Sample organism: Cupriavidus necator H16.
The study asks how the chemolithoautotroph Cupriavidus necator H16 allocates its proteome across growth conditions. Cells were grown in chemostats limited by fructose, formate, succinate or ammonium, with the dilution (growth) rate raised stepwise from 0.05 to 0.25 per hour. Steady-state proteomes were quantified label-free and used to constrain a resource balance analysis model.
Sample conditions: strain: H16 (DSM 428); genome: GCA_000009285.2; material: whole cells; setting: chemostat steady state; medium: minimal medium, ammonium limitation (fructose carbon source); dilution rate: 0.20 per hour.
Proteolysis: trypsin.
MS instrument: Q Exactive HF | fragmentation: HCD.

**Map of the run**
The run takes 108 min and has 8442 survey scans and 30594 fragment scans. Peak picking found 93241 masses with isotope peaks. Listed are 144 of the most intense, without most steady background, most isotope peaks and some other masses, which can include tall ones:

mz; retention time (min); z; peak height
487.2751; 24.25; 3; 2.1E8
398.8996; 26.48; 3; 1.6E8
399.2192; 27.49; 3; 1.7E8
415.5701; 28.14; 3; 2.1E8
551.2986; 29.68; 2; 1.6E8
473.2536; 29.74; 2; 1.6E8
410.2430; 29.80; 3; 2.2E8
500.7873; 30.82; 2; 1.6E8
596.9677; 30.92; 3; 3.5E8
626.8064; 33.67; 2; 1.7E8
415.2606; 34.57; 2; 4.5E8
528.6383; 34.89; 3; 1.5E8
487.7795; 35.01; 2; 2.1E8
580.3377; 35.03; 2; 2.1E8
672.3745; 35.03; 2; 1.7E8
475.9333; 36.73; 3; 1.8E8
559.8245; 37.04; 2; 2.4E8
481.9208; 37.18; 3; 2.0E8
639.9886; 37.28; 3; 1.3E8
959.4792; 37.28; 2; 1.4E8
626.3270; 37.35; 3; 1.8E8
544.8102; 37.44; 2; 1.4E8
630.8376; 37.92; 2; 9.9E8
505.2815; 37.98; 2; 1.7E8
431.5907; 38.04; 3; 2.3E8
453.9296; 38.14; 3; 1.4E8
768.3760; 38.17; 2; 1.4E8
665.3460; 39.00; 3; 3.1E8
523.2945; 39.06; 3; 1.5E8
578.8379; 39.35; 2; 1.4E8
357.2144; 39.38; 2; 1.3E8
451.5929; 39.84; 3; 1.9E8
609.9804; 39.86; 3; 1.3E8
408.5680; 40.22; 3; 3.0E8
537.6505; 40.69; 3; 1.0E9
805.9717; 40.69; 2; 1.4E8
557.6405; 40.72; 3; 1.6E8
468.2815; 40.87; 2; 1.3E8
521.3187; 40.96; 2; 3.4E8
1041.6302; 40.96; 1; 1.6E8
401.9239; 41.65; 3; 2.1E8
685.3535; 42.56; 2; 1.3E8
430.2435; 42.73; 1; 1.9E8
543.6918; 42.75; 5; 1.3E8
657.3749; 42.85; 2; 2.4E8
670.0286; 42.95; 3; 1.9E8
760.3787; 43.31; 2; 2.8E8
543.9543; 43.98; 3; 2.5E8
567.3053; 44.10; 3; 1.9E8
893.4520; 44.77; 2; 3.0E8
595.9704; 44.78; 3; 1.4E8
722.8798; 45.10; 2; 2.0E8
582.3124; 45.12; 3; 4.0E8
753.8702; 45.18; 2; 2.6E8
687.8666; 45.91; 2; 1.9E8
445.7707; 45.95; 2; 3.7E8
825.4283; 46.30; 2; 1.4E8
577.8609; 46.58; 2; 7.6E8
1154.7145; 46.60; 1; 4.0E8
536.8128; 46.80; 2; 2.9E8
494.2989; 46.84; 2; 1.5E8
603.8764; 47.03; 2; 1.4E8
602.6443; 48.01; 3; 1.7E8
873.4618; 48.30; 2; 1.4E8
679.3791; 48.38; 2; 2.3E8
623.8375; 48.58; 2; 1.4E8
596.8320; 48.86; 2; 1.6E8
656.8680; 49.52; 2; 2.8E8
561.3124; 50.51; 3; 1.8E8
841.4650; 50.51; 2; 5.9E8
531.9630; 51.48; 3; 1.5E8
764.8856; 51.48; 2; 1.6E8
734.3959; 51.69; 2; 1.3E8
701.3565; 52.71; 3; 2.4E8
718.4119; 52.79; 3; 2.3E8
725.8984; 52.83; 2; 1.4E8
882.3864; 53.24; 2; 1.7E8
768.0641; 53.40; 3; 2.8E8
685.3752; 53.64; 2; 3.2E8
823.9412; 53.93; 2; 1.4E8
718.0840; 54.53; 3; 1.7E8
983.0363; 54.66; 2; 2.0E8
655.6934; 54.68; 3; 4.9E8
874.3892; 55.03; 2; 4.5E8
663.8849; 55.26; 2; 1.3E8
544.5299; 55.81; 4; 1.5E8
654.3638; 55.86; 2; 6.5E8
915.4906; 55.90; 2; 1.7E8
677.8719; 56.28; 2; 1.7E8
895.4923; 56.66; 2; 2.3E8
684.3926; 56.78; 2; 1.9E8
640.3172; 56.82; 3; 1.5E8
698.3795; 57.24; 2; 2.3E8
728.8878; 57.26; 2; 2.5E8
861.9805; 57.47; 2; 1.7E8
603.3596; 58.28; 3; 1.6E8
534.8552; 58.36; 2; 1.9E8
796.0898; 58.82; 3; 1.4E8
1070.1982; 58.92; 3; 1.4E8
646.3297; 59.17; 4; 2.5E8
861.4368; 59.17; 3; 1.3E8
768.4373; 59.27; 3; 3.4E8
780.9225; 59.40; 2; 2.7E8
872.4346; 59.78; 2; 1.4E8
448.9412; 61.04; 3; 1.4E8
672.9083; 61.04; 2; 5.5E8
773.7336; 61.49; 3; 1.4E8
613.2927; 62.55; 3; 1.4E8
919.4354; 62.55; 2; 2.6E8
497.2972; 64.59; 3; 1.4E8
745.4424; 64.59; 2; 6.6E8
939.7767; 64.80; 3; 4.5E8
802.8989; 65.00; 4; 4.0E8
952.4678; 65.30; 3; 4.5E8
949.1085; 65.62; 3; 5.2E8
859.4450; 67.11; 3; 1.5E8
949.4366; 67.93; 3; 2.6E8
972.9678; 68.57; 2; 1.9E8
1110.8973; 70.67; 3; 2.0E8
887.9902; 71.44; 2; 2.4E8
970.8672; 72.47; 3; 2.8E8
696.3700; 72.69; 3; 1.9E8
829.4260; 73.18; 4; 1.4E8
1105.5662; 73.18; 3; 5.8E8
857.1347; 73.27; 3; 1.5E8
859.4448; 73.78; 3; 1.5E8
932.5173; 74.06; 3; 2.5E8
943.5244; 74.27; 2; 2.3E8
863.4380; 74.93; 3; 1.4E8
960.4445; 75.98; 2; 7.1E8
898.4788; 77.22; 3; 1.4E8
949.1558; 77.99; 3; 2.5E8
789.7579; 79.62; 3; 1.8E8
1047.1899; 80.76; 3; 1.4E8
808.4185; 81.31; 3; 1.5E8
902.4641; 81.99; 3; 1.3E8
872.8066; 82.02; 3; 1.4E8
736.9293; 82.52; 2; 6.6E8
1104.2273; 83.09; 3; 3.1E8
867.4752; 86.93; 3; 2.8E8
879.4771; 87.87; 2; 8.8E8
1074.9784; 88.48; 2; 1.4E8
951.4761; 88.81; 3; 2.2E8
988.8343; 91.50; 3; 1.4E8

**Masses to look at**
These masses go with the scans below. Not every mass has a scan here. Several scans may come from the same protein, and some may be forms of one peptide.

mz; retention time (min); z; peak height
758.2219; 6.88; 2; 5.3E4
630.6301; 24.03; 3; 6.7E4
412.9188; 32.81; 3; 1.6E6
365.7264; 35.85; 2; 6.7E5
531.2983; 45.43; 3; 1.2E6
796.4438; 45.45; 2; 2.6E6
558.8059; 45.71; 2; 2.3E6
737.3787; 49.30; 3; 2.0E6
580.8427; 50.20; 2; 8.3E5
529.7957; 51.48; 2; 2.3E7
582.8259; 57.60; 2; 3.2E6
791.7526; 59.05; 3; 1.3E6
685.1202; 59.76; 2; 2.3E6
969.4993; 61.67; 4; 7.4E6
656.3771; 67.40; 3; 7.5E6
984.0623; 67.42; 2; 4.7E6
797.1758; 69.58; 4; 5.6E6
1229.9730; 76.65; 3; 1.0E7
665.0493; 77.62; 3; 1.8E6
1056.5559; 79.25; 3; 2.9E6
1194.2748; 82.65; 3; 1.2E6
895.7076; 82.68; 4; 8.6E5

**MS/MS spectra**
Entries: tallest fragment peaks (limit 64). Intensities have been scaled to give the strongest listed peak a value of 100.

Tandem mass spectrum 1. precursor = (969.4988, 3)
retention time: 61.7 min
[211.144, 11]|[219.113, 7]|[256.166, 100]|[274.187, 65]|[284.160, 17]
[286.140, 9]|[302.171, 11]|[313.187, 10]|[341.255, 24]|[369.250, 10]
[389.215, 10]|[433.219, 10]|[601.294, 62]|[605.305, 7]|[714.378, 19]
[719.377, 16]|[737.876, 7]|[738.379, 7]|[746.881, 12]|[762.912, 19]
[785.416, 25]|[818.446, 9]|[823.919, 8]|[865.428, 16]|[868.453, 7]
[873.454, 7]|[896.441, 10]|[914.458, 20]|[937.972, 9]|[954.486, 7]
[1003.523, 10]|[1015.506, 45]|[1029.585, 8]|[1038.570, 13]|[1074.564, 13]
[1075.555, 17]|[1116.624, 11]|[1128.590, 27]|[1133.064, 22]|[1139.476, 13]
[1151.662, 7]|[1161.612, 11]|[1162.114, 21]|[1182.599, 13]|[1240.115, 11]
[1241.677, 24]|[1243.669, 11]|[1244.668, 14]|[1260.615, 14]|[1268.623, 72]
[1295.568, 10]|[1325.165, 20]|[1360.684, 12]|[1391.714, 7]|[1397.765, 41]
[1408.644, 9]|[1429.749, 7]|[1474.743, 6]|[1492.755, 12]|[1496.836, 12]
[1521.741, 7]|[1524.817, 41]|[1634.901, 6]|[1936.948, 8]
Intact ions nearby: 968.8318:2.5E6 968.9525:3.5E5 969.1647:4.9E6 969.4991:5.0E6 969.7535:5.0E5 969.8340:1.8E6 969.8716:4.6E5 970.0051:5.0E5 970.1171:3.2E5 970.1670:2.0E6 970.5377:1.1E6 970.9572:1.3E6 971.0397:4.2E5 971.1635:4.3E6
Proposed peptides:
1. IAAIGDVDELNC[Carbamidomethyl]HVGVLLTEALPDDVR with an M+2 precursor (confidence 99%)
Protein: Cobalamin adenosyltransferase (H16_A3090, Q0K756)
Fragment annotation:
211.14  internal-LP
256.17  b(3)
274.19  y(2)
286.14  internal-IGD
313.19  internal-AAIG
341.26  a(4)
369.25  b(4)
389.22  y(3)
601.29  y(5)
714.38  y(6)
785.42  y(7)
896.44  y(8)-H2O
914.46  y(8)
954.49  y(17)²⁺
1015.51  y(9)
1075.56  y(19)²⁺
1128.59  y(10)
1133.06  y(20)²⁺
1182.60  y(21)²⁺
1240.12  y(22)²⁺
1241.68  y(11)
1268.62  y(23)²⁺
1325.17  y(24)²⁺
1360.68  y(25)²⁺
1397.77  y(13)
1408.64  b(13)
1496.84  y(14)

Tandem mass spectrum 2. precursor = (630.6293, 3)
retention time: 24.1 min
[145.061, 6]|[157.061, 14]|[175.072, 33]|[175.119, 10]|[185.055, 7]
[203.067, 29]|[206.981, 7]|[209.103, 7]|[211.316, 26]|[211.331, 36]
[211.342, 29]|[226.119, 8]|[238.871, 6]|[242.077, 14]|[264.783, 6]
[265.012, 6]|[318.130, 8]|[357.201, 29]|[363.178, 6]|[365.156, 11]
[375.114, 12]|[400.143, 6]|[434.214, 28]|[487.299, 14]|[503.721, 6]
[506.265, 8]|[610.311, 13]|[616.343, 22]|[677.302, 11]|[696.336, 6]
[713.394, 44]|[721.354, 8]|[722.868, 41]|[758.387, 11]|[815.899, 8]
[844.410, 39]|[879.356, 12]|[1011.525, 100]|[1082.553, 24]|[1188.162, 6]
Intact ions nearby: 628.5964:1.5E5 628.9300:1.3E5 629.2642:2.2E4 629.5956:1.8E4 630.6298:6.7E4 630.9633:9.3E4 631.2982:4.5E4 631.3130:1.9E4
Proposed peptides: unassigned

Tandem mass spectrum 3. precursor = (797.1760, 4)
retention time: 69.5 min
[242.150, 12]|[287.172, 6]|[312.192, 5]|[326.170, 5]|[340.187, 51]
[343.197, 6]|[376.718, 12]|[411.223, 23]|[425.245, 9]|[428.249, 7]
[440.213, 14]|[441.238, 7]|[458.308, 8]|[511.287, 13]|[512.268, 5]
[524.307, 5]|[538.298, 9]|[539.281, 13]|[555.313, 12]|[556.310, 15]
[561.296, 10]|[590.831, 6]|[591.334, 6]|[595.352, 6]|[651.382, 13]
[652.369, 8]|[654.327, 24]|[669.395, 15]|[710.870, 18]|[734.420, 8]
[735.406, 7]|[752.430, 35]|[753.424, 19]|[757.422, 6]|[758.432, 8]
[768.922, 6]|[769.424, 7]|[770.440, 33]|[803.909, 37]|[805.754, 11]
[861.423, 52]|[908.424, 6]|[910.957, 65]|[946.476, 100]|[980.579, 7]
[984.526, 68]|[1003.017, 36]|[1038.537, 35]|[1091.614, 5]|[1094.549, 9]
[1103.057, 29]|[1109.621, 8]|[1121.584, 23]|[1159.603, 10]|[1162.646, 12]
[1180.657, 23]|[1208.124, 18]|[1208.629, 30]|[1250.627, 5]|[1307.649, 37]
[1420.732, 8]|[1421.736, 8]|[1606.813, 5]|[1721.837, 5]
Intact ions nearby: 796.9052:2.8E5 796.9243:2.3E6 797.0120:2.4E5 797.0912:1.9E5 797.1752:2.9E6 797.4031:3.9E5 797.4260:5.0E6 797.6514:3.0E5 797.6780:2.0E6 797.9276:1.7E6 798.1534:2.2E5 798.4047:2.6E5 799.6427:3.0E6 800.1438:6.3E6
Proposed peptides:
1. QLTGGVLTPLEAIAVDWIGEHPEYHGLLR with an M+1 precursor (confidence 99%)
Protein: DUF1841 family protein (H16_A1140, Q0KCJ0)
Fragment annotation:
242.15  b(2)
312.19  internal-LTP
326.17  b(3)-NH3
340.19  internal-PLE
343.20  b(3)
411.22  internal-PLEA
440.21  b(5)-NH3
441.24  internal-TPLE
458.31  y(4)
524.31  internal-PLEAI
538.30  b(6)-H2O
539.28  b(6)-NH3
556.31  b(6)
561.30  y(9)²⁺
651.38  b(7)-H2O
652.37  b(7)-NH3
654.33  y(11)²⁺
669.40  b(7)
710.87  y(12)²⁺
752.43  b(8)-H2O
758.43  y(6)
770.44  b(8)
803.91  y(13)²⁺
805.75  y(21)³⁺
861.42  y(14)²⁺
910.96  y(15)²⁺
946.48  y(16)²⁺
980.58  b(10)
984.53  y(8)
1003.02  y(17)²⁺
1038.54  y(18)²⁺
1091.61  b(11)-H2O
1094.55  y(19)-NH3²⁺
1103.06  y(19)²⁺
1109.62  b(11)
1121.58  y(9)
1159.60  y(20)²⁺
1162.65  b(12)-H2O
1180.66  b(12)
1208.12  y(21)²⁺
1208.63  y(21)²⁺ 13C
1250.63  y(10)
1307.65  y(11)
1420.73  y(12)
1421.74  y(26)²⁺
1606.81  y(13)
1721.84  y(14)

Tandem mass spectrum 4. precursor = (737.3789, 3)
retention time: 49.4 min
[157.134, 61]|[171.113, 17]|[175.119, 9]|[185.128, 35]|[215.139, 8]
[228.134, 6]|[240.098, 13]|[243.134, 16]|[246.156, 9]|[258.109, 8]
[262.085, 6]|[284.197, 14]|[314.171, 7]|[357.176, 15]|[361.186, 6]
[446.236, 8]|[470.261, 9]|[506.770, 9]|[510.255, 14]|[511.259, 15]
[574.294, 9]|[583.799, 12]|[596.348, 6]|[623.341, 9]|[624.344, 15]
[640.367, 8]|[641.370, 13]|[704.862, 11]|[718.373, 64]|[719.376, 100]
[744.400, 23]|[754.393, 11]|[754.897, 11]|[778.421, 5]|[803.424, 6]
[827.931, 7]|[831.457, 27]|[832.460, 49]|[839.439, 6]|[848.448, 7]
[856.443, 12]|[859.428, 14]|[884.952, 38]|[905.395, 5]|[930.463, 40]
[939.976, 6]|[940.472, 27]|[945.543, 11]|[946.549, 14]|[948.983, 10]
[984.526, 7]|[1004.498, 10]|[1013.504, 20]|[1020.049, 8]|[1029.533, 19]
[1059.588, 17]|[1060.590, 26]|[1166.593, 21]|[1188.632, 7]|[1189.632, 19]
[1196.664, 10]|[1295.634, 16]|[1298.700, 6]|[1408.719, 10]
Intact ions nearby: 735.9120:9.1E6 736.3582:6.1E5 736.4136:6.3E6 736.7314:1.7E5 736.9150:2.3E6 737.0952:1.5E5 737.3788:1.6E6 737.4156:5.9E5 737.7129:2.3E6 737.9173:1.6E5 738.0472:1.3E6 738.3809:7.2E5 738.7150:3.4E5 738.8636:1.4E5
Proposed peptides:
1. ALEQGGFVIEHVADGLQAEAR (confidence 99%)
Protein: Response regulator (H16_A3726, Q0K5D9)
Fragment annotation:
157.13  a(2)
175.12  y(1)
185.13  b(2)
215.14  internal-LE-CO
240.10  internal-EQ-H2O
243.13  internal-LE
246.16  y(2)
258.11  internal-EQ
314.17  b(3)
357.18  internal-ADGL
361.19  internal-GGFV
446.24  y(4)
574.29  y(5)
583.80  y(11)²⁺
704.86  y(13)²⁺
744.40  y(7)
754.39  y(14)²⁺
754.90  y(14)²⁺ 13C
827.93  y(15)²⁺
856.44  y(16)²⁺
859.43  y(8)
884.95  y(17)²⁺
930.46  y(9)
939.98  y(18)-H2O²⁺
940.47  y(18)-NH3²⁺
948.98  y(18)²⁺
1004.50  y(19)-H2O²⁺
1013.50  y(19)²⁺
1029.53  y(10)
1166.59  y(11)
1295.63  y(12)
1408.72  y(13)
Further peaks fit a co-eluting peptide: GILENIIPSSTGAAK (2+, m/z 735.91): b(2) 171.11, b(3) 284.20, b(6) 640.37, y(8) 718.37, y(9) 831.46

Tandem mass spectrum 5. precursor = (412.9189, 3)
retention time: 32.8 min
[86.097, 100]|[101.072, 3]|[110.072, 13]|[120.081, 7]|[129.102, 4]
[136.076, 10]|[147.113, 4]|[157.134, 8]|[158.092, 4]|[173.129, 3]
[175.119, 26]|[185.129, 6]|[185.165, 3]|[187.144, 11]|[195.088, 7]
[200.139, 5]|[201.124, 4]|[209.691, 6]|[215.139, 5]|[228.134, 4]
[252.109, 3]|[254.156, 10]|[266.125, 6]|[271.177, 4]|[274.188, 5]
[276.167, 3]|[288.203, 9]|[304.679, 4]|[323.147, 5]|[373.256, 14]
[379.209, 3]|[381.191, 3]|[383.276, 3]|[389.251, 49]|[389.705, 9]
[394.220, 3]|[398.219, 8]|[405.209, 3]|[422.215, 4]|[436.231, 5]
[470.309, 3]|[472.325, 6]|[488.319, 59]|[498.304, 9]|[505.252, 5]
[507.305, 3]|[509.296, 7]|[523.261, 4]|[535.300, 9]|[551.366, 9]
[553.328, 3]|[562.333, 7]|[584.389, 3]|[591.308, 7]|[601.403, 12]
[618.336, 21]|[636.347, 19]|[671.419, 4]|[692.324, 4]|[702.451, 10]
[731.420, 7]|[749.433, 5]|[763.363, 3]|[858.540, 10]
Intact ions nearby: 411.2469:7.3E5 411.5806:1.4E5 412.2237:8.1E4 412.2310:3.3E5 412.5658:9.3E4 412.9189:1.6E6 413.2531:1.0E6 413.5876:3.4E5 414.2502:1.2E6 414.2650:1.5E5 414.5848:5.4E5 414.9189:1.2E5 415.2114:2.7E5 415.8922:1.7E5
Proposed peptides:
1. LAGHGVTIVTLR (confidence 99%)
Protein: Response regulator (H16_A3726, Q0K5D9)
Fragment annotation:
86.10  immonium L/I
110.07  immonium H
157.13  a(2)
158.09  y(1)-NH3
173.13  internal-VT-CO
175.12  y(1)
185.13  b(2)
187.14  internal-TI-CO
195.09  internal-GH
201.12  internal-VT
215.14  internal-TI
252.11  internal-GHG
266.13  internal-AGH
271.18  y(2)-NH3
288.20  y(2)
323.15  internal-AGHG
379.21  b(4)
389.25  y(3)
436.23  b(5)
470.31  y(4)-H2O
488.32  y(4)
498.30  y(9)²⁺
507.31  a(6)
535.30  b(6)
553.33  y(11)-H2O²⁺
562.33  y(11)²⁺
601.40  y(5)
618.34  b(7)-H2O
636.35  b(7)
702.45  y(6)
731.42  b(8)-H2O
749.43  b(8)
858.54  y(8)

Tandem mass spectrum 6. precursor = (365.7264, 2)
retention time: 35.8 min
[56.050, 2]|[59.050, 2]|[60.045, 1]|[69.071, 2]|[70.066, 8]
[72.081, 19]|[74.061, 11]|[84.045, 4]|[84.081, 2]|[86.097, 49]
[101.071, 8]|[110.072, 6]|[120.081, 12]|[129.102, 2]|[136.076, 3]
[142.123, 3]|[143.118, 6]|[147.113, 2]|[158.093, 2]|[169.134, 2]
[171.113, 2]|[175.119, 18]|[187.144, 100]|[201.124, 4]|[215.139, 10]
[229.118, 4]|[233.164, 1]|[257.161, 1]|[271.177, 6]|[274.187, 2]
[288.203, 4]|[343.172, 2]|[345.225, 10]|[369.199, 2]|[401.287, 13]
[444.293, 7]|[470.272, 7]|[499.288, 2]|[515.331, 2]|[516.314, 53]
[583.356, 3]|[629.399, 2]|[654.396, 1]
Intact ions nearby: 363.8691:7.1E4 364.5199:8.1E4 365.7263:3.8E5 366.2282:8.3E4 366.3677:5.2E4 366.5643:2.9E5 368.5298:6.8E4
Proposed peptides:
1. TIAQLGK (confidence 75%)
Protein: Helix-turn-helix transcriptional regulator (BJN34_23930, A0A1U9UW28), if the peptide is right
Fragment annotation:
74.06  a(1)
84.05  immonium Q-NH3
84.08  immonium K-NH3
86.10  immonium L/I
101.07  immonium Q
129.10  y(1)-H2O
143.12  internal-LG-CO
147.11  y(1)
171.11  internal-LG
187.14  a(2)
215.14  b(2)
499.29  y(5)-NH3
516.31  y(5)
629.40  y(6)

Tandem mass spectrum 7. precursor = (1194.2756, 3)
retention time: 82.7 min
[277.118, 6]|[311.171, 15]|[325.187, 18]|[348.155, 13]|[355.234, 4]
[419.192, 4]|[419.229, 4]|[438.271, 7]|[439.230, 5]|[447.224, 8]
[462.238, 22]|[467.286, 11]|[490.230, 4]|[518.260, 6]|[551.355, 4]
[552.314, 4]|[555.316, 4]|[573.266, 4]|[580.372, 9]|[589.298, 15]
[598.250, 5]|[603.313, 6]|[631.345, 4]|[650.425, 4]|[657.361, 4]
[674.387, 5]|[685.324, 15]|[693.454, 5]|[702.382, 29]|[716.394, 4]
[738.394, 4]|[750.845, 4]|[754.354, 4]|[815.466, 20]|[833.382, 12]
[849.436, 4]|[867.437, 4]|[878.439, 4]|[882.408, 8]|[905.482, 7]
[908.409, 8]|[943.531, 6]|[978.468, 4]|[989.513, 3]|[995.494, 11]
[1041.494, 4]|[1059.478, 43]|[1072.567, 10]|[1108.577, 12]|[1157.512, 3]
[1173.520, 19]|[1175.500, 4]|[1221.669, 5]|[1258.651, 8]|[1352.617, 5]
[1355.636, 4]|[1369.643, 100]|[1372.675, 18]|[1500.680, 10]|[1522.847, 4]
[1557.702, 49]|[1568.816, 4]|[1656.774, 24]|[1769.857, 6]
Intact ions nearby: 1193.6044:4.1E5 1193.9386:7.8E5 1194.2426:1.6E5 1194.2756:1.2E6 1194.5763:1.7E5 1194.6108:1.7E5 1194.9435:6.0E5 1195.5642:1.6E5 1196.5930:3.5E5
Proposed peptides:
1. FEAVAALIQEWNPVQLIVGMPVNPEGGEQPSMK with an M+2 precursor (confidence 99%)
Protein: Putative pre-16S rRNA nuclease (H16_A2915, Q0K7N0)
Fragment annotation:
277.12  b(2)
311.17  internal-NPV
325.19  internal-PVQ
348.16  b(3)
355.23  internal-LIQ
419.23  a(4)
438.27  internal-PVQL
439.23  internal-NPVQ
447.22  b(4)
462.24  y(4)
518.26  b(5)
551.36  internal-PVQLI
573.27  y(5)-NH3
589.30  b(6)
598.25  internal-PEGGEQ
650.43  internal-PVQLIV
674.39  a(7)
685.32  y(13)²⁺
702.38  b(7)
750.85  y(14)²⁺
815.47  b(8)
833.38  y(8)
943.53  b(9)
1059.48  y(10)
1072.57  b(10)
1173.52  y(11)
1258.65  b(11)
1352.62  y(13)-NH3
1369.64  y(13)
1500.68  y(14)
1557.70  y(15)
1568.82  b(14)
1656.77  y(16)
1769.86  y(17)

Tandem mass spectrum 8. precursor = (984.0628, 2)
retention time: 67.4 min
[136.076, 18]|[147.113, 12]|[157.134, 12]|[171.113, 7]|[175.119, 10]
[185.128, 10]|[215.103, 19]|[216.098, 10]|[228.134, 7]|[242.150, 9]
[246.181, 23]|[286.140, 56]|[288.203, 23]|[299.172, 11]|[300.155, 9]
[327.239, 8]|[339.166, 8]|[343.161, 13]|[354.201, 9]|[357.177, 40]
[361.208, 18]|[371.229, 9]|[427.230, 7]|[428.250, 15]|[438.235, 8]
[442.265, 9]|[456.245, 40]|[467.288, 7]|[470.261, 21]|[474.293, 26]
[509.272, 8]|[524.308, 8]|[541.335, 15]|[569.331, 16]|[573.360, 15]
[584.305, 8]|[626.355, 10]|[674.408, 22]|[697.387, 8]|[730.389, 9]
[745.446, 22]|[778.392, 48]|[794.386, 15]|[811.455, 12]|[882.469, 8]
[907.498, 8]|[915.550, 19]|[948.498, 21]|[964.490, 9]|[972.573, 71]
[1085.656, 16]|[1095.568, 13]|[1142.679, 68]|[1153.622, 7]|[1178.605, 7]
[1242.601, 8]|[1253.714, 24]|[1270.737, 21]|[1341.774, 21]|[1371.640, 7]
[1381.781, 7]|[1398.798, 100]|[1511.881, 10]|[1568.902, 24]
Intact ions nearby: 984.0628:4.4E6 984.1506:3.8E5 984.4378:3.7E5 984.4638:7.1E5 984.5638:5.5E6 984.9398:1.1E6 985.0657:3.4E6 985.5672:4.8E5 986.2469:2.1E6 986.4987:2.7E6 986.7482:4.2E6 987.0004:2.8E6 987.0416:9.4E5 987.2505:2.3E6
Proposed peptides:
1. VNALGIGAQGLGGLATVLDVK with an M+1 precursor (confidence 90%)
Protein: Fumarate hydratase class I (fumA, Q0K8Q6)
Fragment annotation:
147.11  y(1)
157.13  internal-AL-CO
171.11  internal-LG
185.13  internal-AL
215.10  internal-DV
228.13  internal-GIG
242.15  internal-ALG
246.18  y(2)
299.17  internal-NAL
361.21  y(3)
438.24  b(5)-NH3
474.29  y(4)
573.36  y(5)
674.41  y(6)
745.45  y(7)
915.55  y(9)
972.57  y(10)
1085.66  y(11)
1142.68  y(12)
1253.71  y(13)-NH3
1270.74  y(13)
1341.77  y(14)
1381.78  y(15)-NH3
1398.80  y(15)
1511.88  y(16)
1568.90  y(17)

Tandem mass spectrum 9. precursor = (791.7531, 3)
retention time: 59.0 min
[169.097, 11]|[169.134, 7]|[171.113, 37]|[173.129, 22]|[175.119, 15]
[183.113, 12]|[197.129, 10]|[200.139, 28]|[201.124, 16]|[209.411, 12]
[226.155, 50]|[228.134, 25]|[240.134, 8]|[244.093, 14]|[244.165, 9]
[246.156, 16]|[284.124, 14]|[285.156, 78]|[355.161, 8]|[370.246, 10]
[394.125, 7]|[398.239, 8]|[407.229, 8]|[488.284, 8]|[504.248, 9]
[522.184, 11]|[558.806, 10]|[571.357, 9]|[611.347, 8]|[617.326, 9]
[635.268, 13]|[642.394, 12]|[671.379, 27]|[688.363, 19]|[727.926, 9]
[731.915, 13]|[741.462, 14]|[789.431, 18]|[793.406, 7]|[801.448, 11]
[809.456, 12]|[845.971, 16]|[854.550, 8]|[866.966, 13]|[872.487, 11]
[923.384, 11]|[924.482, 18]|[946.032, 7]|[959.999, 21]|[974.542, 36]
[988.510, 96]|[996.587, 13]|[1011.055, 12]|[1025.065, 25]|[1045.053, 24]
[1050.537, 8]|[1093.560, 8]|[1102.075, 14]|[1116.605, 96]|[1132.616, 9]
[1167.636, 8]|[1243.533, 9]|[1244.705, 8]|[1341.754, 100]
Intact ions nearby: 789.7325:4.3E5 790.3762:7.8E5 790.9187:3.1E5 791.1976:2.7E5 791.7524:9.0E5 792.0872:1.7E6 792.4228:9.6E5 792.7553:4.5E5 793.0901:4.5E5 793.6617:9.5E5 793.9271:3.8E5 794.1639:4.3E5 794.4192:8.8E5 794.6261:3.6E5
Proposed peptides:
1. GLNLGADDYLPKPFAIAELEAR (confidence 99%)
Protein: Response regulator (H16_A3726, Q0K5D9)
Fragment annotation:
171.11  b(2)
175.12  y(1)
200.14  internal-LN-CO
226.16  internal-PK
228.13  internal-LN
244.09  internal-GAD
246.16  y(2)
285.16  b(3)
370.25  a(4)
394.13  internal-DDY
398.24  b(4)
488.28  y(4)
558.81  y(10)²⁺
617.33  y(5)
671.38  y(12)²⁺
688.36  y(6)
727.93  y(13)²⁺
801.45  y(7)
809.46  y(14)²⁺
866.97  y(15)²⁺
872.49  y(8)
924.48  y(16)²⁺
960.00  y(17)²⁺
988.51  y(18)²⁺
1045.05  y(19)²⁺
1093.56  y(20)-NH3²⁺
1102.08  y(20)²⁺
1116.61  y(10)
1244.71  y(11)
1341.75  y(12)

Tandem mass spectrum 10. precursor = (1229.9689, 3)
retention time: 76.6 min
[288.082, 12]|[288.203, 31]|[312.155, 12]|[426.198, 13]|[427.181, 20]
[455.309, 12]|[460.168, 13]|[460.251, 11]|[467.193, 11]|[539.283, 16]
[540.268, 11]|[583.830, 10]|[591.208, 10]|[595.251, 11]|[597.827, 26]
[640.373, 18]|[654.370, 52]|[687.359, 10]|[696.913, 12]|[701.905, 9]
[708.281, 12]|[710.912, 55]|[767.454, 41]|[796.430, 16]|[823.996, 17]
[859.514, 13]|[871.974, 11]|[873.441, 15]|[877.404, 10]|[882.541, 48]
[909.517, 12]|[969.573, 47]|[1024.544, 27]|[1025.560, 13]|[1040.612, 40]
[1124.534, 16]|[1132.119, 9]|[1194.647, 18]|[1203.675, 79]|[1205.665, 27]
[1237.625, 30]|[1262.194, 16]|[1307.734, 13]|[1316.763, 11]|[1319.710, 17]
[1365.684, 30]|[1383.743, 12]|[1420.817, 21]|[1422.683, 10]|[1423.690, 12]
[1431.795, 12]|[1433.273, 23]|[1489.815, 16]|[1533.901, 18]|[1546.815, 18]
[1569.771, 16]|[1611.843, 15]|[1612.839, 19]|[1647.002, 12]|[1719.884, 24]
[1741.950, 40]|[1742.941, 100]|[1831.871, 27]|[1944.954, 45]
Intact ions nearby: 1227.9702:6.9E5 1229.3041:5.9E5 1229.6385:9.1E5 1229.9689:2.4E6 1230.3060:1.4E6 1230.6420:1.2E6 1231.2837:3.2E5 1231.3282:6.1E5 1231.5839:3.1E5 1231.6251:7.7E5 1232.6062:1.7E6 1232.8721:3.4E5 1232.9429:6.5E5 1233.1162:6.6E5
Proposed peptides: unidentified
Part of the spectrum fits: VLTMDLHADQIQGFFDIPVDNIYASPVLLGDLR (3+, m/z 1229.30): y(2) 288.20, y(4) 460.25, y(8) 882.54, y(9) 969.57, y(10) 1040.61, b(10) 1124.53, y(11) 1203.68, b(11) 1237.63, y(12) 1316.76, b(12) 1365.68, b(14) 1569.77, y(16) 1741.95, b(16) 1831.87, b(17) 1944.95

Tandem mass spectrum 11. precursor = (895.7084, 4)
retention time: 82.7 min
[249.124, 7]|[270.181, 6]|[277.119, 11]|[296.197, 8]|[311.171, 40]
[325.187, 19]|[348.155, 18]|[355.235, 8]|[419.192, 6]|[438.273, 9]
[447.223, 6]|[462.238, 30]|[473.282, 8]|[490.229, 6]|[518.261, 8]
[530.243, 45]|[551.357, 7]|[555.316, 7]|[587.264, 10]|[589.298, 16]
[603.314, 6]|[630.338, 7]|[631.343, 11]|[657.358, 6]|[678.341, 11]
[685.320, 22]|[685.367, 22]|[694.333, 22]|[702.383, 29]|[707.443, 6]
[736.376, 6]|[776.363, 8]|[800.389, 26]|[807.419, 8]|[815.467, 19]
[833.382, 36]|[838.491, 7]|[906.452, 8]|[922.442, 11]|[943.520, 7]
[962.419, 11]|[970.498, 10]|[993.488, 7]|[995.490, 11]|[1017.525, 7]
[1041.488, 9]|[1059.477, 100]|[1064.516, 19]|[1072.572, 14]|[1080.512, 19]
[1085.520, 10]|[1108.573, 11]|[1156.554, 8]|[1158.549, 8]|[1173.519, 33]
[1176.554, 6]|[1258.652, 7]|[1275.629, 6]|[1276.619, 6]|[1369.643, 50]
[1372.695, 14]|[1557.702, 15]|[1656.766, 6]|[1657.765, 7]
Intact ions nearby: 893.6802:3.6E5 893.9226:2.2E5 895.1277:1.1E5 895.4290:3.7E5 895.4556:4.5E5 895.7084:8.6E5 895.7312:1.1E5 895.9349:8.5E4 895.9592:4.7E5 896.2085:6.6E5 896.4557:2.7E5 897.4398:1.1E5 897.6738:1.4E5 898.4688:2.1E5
Proposed peptides:
1. FEAVAALIQEWNPVQLIVGMPVNPEGGEQPSMK with an M+1 precursor (confidence 99%)
Protein: Putative pre-16S rRNA nuclease (H16_A2915, Q0K7N0)
Fragment annotation:
249.12  a(2)
270.18  internal-IVG
277.12  b(2)
311.17  internal-NPV
325.19  internal-PVQ
348.16  b(3)
355.24  internal-LIQ
438.27  internal-PVQL
447.22  b(4)
462.24  y(4)
518.26  b(5)
530.24  y(10)²⁺
551.36  internal-PVQLI
587.26  y(11)²⁺
589.30  b(6)
685.32  y(13)²⁺
702.38  b(7)
776.36  y(7)
815.47  b(8)
833.38  y(8)
943.52  b(9)
962.42  y(9)
1059.48  y(10)
1072.57  b(10)
1173.52  y(11)
1258.65  b(11)
1369.64  y(13)
1372.70  b(12)
1557.70  y(15)
1656.77  y(16)
1657.77  y(16) 13C

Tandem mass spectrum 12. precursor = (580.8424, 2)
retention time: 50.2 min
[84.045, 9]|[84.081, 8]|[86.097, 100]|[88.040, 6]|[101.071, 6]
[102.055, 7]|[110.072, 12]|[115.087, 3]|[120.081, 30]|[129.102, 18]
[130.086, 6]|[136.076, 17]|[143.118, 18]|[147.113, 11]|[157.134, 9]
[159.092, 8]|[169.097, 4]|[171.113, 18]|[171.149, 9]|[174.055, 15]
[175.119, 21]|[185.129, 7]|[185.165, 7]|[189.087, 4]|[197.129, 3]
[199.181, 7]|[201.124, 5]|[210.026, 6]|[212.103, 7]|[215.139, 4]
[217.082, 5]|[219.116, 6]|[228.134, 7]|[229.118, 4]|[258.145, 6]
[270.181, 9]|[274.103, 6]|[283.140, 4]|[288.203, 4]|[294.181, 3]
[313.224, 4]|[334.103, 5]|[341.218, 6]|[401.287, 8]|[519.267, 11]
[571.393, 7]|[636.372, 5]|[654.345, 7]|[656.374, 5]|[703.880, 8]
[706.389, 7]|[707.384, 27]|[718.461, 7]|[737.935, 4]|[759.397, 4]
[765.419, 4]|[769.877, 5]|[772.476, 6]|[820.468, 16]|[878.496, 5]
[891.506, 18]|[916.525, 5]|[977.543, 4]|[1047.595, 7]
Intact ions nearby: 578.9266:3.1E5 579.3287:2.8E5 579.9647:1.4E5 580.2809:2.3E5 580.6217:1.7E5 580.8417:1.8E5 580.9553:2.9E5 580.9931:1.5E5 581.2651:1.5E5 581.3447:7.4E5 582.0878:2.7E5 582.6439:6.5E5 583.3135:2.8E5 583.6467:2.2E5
Proposed peptides:
1. IGVALGNFITR (confidence 99%)
Protein: Putative pre-16S rRNA nuclease (H16_A2915, Q0K7N0)
Fragment annotation:
86.10  immonium L/I
120.08  immonium F
143.12  a(2)
157.13  internal-AL-CO
171.11  b(2)
175.12  y(1)
185.13  internal-AL
197.13  internal-IT-H2O
215.14  internal-IT
228.13  internal-GVA
270.18  b(3)
313.22  a(4)
341.22  b(4)
707.38  y(6)
820.47  y(7)
891.51  y(8)
1047.60  y(10)

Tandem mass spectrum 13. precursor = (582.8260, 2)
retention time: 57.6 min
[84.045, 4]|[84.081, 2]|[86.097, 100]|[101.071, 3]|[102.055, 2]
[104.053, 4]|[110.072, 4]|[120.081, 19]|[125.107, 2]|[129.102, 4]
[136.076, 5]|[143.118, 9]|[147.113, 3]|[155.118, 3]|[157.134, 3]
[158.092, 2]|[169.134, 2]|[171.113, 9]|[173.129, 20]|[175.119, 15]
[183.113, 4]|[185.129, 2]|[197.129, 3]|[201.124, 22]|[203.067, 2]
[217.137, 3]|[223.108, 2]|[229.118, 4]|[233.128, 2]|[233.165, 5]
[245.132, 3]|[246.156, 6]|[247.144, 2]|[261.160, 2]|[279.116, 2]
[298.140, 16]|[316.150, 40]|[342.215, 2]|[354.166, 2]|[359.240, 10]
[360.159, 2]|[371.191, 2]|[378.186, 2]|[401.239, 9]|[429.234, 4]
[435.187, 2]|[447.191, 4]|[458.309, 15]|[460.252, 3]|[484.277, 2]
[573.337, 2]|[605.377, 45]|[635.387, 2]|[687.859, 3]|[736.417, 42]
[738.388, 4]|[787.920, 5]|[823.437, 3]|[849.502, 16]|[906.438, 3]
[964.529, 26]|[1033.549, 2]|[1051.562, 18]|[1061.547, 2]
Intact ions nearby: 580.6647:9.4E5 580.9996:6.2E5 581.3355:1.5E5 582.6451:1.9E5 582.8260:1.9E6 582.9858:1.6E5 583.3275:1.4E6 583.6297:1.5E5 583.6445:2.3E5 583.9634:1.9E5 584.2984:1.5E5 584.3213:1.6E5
Proposed peptides:
1. LSDLMFVLAR (confidence 99%)
Protein: Cobalamin adenosyltransferase (H16_A3090, Q0K756)
Fragment annotation:
86.10  immonium L/I
104.05  immonium M
120.08  immonium F
157.13  internal-LA-CO
158.09  y(1)-NH3
173.13  a(2)
175.12  y(1)
183.11  b(2)-H2O
185.13  internal-LA
201.12  b(2)
203.07  internal-SD
217.14  internal-LM-CO
229.12  internal-DL
245.13  internal-LM
246.16  y(2)
247.14  internal-FV
279.12  internal-MF
298.14  b(3)-H2O
316.15  b(3)
342.22  y(3)-NH3
359.24  y(3)
360.16  internal-DLM
378.19  internal-MFV
401.24  a(4)
429.23  b(4)
447.19  internal-SDLM
458.31  y(4)
605.38  y(5)
736.42  y(6)
849.50  y(7)
964.53  y(8)
1033.55  y(9)-H2O
1051.56  y(9)

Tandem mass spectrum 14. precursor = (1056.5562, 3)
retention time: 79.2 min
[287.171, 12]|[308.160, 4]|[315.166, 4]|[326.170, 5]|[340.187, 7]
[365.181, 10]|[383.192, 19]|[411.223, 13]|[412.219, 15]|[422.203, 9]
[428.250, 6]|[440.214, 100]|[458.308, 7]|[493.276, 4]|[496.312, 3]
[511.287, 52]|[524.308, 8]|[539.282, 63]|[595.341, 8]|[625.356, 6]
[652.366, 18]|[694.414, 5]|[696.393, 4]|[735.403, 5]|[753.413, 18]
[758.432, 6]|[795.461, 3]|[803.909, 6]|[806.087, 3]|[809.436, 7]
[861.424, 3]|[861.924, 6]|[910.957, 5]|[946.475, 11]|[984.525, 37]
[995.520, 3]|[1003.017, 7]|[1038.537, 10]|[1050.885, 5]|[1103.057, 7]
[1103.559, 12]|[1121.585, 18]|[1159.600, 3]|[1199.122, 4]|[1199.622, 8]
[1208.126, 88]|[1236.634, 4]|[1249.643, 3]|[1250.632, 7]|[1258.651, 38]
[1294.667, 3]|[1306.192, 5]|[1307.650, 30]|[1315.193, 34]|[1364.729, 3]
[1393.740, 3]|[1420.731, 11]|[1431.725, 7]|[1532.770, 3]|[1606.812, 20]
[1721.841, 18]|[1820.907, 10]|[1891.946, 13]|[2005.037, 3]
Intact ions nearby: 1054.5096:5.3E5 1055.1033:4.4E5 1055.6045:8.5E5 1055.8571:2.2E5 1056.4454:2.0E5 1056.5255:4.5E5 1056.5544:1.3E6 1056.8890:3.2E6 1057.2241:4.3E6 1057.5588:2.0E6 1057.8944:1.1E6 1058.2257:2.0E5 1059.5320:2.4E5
Proposed peptides:
1. [Gln->pyro-Glu]-QLTGGVLTPLEAIAVDWIGEHPEYHGLLR (confidence 99%)
Protein: DUF1841 family protein (H16_A1140, Q0KCJ0)
Fragment annotation:
308.16  b(3)-H2O
315.17  internal-TGGV
326.17  b(3)
340.19  internal-PLE
365.18  b(4)-H2O
383.19  b(4)
411.22  internal-PLEA
412.22  a(5)
422.20  b(5)-H2O
440.21  b(5)
458.31  y(4)
511.29  a(6)
524.31  internal-PLEAI
539.28  b(6)
595.34  internal-PLEAIA
652.37  b(7)
735.40  b(8)-H2O
753.41  b(8)
758.43  y(6)
803.91  y(13)²⁺
861.42  y(14)²⁺
861.92  y(14)²⁺ 13C
910.96  y(15)²⁺
946.48  y(16)²⁺
984.53  y(8)
1003.02  y(17)²⁺
1038.54  y(18)²⁺
1050.89  prec-NH3³⁺
1103.06  y(19)²⁺
1103.56  y(19)²⁺ 13C
1121.59  y(9)
1159.60  y(20)²⁺
1199.12  y(21)-H2O²⁺
1199.62  y(21)-NH3²⁺
1208.13  y(21)²⁺
1249.64  y(22)-H2O²⁺
1250.63  y(10)
1258.65  y(22)²⁺
1306.19  y(23)-H2O²⁺
1307.65  y(11)
1315.19  y(23)²⁺
1364.73  y(24)²⁺
1420.73  y(12)
1431.73  b(27)-H2O²⁺
1606.81  y(13)
1721.84  y(14)
1820.91  y(15)
1891.95  y(16)
2005.04  y(17)

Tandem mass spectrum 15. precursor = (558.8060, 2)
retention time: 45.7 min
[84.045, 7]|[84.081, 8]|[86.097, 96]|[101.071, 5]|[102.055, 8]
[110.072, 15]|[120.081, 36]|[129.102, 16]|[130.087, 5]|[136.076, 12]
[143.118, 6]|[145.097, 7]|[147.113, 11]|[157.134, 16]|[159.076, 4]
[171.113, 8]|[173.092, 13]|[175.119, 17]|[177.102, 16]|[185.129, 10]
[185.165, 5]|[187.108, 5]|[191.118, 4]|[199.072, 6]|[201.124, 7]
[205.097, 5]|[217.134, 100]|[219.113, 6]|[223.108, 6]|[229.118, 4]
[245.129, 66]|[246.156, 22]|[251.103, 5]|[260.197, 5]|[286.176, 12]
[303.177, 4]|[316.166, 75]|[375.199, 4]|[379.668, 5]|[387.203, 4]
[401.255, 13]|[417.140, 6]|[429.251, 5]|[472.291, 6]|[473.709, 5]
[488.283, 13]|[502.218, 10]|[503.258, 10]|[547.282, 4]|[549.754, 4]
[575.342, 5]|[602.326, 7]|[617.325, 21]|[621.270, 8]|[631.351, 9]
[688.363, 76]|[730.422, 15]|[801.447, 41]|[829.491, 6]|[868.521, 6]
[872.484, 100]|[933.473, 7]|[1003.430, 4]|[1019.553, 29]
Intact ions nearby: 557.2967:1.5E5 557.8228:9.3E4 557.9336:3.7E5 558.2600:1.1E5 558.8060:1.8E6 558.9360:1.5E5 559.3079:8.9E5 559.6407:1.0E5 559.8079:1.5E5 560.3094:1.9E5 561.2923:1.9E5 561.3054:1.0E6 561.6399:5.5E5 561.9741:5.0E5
Relative to scan 9, this peptide measures about 1256.64 Da lighter. The peaks in common include that scan's y(1), y(2), y(4), y(5), y(6), y(7) and y(8).
Proposed peptides:
1. PFAIAELEAR (confidence 99%)
Protein: Response regulator (H16_A3726, Q0K5D9)
Fragment annotation:
84.05  immonium E-H2O
86.10  immonium L/I
102.06  immonium E
120.08  immonium F
157.13  internal-AI-CO
175.12  y(1)
185.13  internal-AI
191.12  internal-FA-CO
217.13  a(2)
219.11  internal-FA
245.13  b(2)
246.16  y(2)
316.17  b(3)
375.20  y(3)
401.26  a(4)
429.25  b(4)
488.28  y(4)
617.33  y(5)
688.36  y(6)
801.45  y(7)
872.48  y(8)
1019.55  y(9)

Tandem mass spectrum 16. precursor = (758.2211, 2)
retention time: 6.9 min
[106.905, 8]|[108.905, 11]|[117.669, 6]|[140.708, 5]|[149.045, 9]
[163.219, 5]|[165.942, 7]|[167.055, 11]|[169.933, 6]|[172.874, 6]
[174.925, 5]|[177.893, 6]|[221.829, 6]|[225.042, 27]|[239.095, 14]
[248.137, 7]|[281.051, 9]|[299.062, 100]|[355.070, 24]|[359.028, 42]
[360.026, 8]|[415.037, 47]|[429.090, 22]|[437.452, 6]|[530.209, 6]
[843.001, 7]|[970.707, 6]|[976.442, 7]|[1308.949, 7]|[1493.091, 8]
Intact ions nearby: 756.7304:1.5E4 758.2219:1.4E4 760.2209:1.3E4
Proposed peptides: unassigned

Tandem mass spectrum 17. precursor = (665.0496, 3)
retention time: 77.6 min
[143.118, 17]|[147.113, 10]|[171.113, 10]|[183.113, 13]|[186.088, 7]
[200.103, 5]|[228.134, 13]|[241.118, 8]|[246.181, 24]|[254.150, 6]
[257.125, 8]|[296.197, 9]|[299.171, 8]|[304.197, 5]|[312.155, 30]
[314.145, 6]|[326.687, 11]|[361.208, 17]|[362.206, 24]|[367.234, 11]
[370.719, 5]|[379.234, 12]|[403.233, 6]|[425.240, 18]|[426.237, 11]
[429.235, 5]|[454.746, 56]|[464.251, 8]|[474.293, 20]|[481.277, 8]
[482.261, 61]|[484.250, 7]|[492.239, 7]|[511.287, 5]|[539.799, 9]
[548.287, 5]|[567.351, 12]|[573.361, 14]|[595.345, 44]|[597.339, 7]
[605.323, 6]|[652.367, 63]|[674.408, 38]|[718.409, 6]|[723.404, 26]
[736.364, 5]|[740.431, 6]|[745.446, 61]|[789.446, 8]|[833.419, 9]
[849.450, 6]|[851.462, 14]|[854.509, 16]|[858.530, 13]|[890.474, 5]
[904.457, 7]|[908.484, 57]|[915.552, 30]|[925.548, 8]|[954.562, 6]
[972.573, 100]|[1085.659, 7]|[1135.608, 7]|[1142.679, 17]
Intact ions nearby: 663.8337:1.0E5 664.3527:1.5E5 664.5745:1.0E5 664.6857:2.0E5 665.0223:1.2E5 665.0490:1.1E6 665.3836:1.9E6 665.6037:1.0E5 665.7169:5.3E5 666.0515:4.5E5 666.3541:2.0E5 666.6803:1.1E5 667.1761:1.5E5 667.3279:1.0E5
Proposed peptides: unidentified

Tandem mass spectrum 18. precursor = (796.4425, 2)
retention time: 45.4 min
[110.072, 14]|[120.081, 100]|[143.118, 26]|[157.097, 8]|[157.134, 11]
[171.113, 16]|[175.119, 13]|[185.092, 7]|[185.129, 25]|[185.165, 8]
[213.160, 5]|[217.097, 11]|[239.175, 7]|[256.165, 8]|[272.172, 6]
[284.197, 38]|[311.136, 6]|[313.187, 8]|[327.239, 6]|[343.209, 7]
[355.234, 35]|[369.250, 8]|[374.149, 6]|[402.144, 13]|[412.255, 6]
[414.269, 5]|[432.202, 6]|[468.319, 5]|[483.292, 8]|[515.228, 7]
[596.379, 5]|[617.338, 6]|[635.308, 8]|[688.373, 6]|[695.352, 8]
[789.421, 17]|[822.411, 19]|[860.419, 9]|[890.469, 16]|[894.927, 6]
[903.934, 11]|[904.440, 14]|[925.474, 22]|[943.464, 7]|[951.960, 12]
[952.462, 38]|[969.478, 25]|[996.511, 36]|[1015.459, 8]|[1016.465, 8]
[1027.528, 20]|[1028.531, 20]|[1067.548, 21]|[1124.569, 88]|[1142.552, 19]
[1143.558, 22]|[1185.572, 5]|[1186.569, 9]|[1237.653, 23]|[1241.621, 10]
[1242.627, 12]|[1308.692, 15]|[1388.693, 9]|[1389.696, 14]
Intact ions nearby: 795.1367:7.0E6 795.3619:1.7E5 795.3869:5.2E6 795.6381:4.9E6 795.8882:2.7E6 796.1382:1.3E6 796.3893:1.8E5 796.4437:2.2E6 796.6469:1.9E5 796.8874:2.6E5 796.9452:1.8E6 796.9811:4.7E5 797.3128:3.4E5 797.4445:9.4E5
Proposed peptides:
1. ALVALGAAEPLNEAPR (confidence 99%)
Protein: Cobalamin adenosyltransferase (H16_A3090, Q0K756)
Fragment annotation:
157.13  a(2)
175.12  y(1)
185.13  b(2)
272.17  y(2)
284.20  b(3)
313.19  internal-ALGA
327.24  a(4)
343.21  y(3)
355.23  b(4)
468.32  b(5)
596.38  b(7)
925.47  y(8)
996.51  y(9)
1067.55  y(10)
1124.57  y(11)
1237.65  y(12)
1308.69  y(13)
Further peaks fit a co-eluting peptide: AVLTGHDGAFFSAPSGC[Carbamidomethyl]IFVDHTTASANVAR (4+, m/z 794.89): b(2) 171.11, y(6) 617.34, y(7) 688.37, y(8) 789.42, b(9) 822.41, y(9) 890.47, b(10) 969.48, y(10) 1027.53, y(11) 1142.55, y(12) 1241.62, y(13) 1388.69

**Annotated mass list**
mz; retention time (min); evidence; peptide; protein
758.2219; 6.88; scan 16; not assigned; -
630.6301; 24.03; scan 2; not assigned; -
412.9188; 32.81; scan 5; LAGHGVTIVTLR; Response regulator (Q0K5D9)
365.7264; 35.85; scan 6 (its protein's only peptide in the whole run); TIAQLGK (uncertain); Helix-turn-helix transcriptional regulator (A0A1U9UW28), if the peptide is right (rests on one peptide)
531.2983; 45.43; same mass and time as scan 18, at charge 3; ALVALGAAEPLNEAPR; Cobalamin adenosyltransferase (Q0K756)
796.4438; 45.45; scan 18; ALVALGAAEPLNEAPR; Cobalamin adenosyltransferase (Q0K756)
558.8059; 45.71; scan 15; PFAIAELEAR; Response regulator (Q0K5D9)
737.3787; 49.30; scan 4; ALEQGGFVIEHVADGLQAEAR; Response regulator (Q0K5D9)
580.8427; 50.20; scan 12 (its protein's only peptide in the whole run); IGVALGNFITR; H16_A2915 (rests on one peptide)
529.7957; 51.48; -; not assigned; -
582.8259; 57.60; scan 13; LSDLMFVLAR; Cobalamin adenosyltransferase (Q0K756)
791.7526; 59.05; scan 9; GLNLGADDYLPKPFAIAELEAR; Response regulator (Q0K5D9)
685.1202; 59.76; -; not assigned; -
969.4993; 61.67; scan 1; IAAIGDVDELNC[Carbamidomethyl]HVGVLLTEALPDDVR with an M+2 precursor; Cobalamin adenosyltransferase (Q0K756)
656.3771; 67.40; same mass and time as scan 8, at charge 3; VNALGIGAQGLGGLATVLDVK with an M+1 precursor; fumA
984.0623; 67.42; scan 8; VNALGIGAQGLGGLATVLDVK with an M+1 precursor; fumA
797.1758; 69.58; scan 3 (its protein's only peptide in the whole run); QLTGGVLTPLEAIAVDWIGEHPEYHGLLR with an M+1 precursor; DUF1841 family protein (Q0KCJ0) (rests on one peptide)
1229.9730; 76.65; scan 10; not assigned; -
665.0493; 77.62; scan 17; not assigned; -
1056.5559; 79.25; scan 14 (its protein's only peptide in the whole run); [Gln->pyro-Glu]-QLTGGVLTPLEAIAVDWIGEHPEYHGLLR; DUF1841 family protein (Q0KCJ0) (rests on one peptide)
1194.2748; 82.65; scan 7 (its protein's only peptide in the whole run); FEAVAALIQEWNPVQLIVGMPVNPEGGEQPSMK with an M+2 precursor; H16_A2915 (rests on one peptide)
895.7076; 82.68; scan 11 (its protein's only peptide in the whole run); FEAVAALIQEWNPVQLIVGMPVNPEGGEQPSMK with an M+1 precursor; H16_A2915 (rests on one peptide)

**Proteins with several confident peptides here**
- Scans 1, 13 and 18: 3 peptides of Cobalamin adenosyltransferase (H16_A3090, Q0K756). These scans cover residues 33-59, 134-149 and 155-164 of its 188 residues.
- Scans 4, 5, 9 and 15: 4 peptides of Response regulator (H16_A3726, Q0K5D9). These scans cover residues 19-39, 90-111 and 201-212 of its 224 residues.
- Scans 7, 11 and 12: 2 peptides of Putative pre-16S rRNA nuclease (H16_A2915, Q0K7N0). These scans cover residues 25-35 and 52-84 of its 141 residues.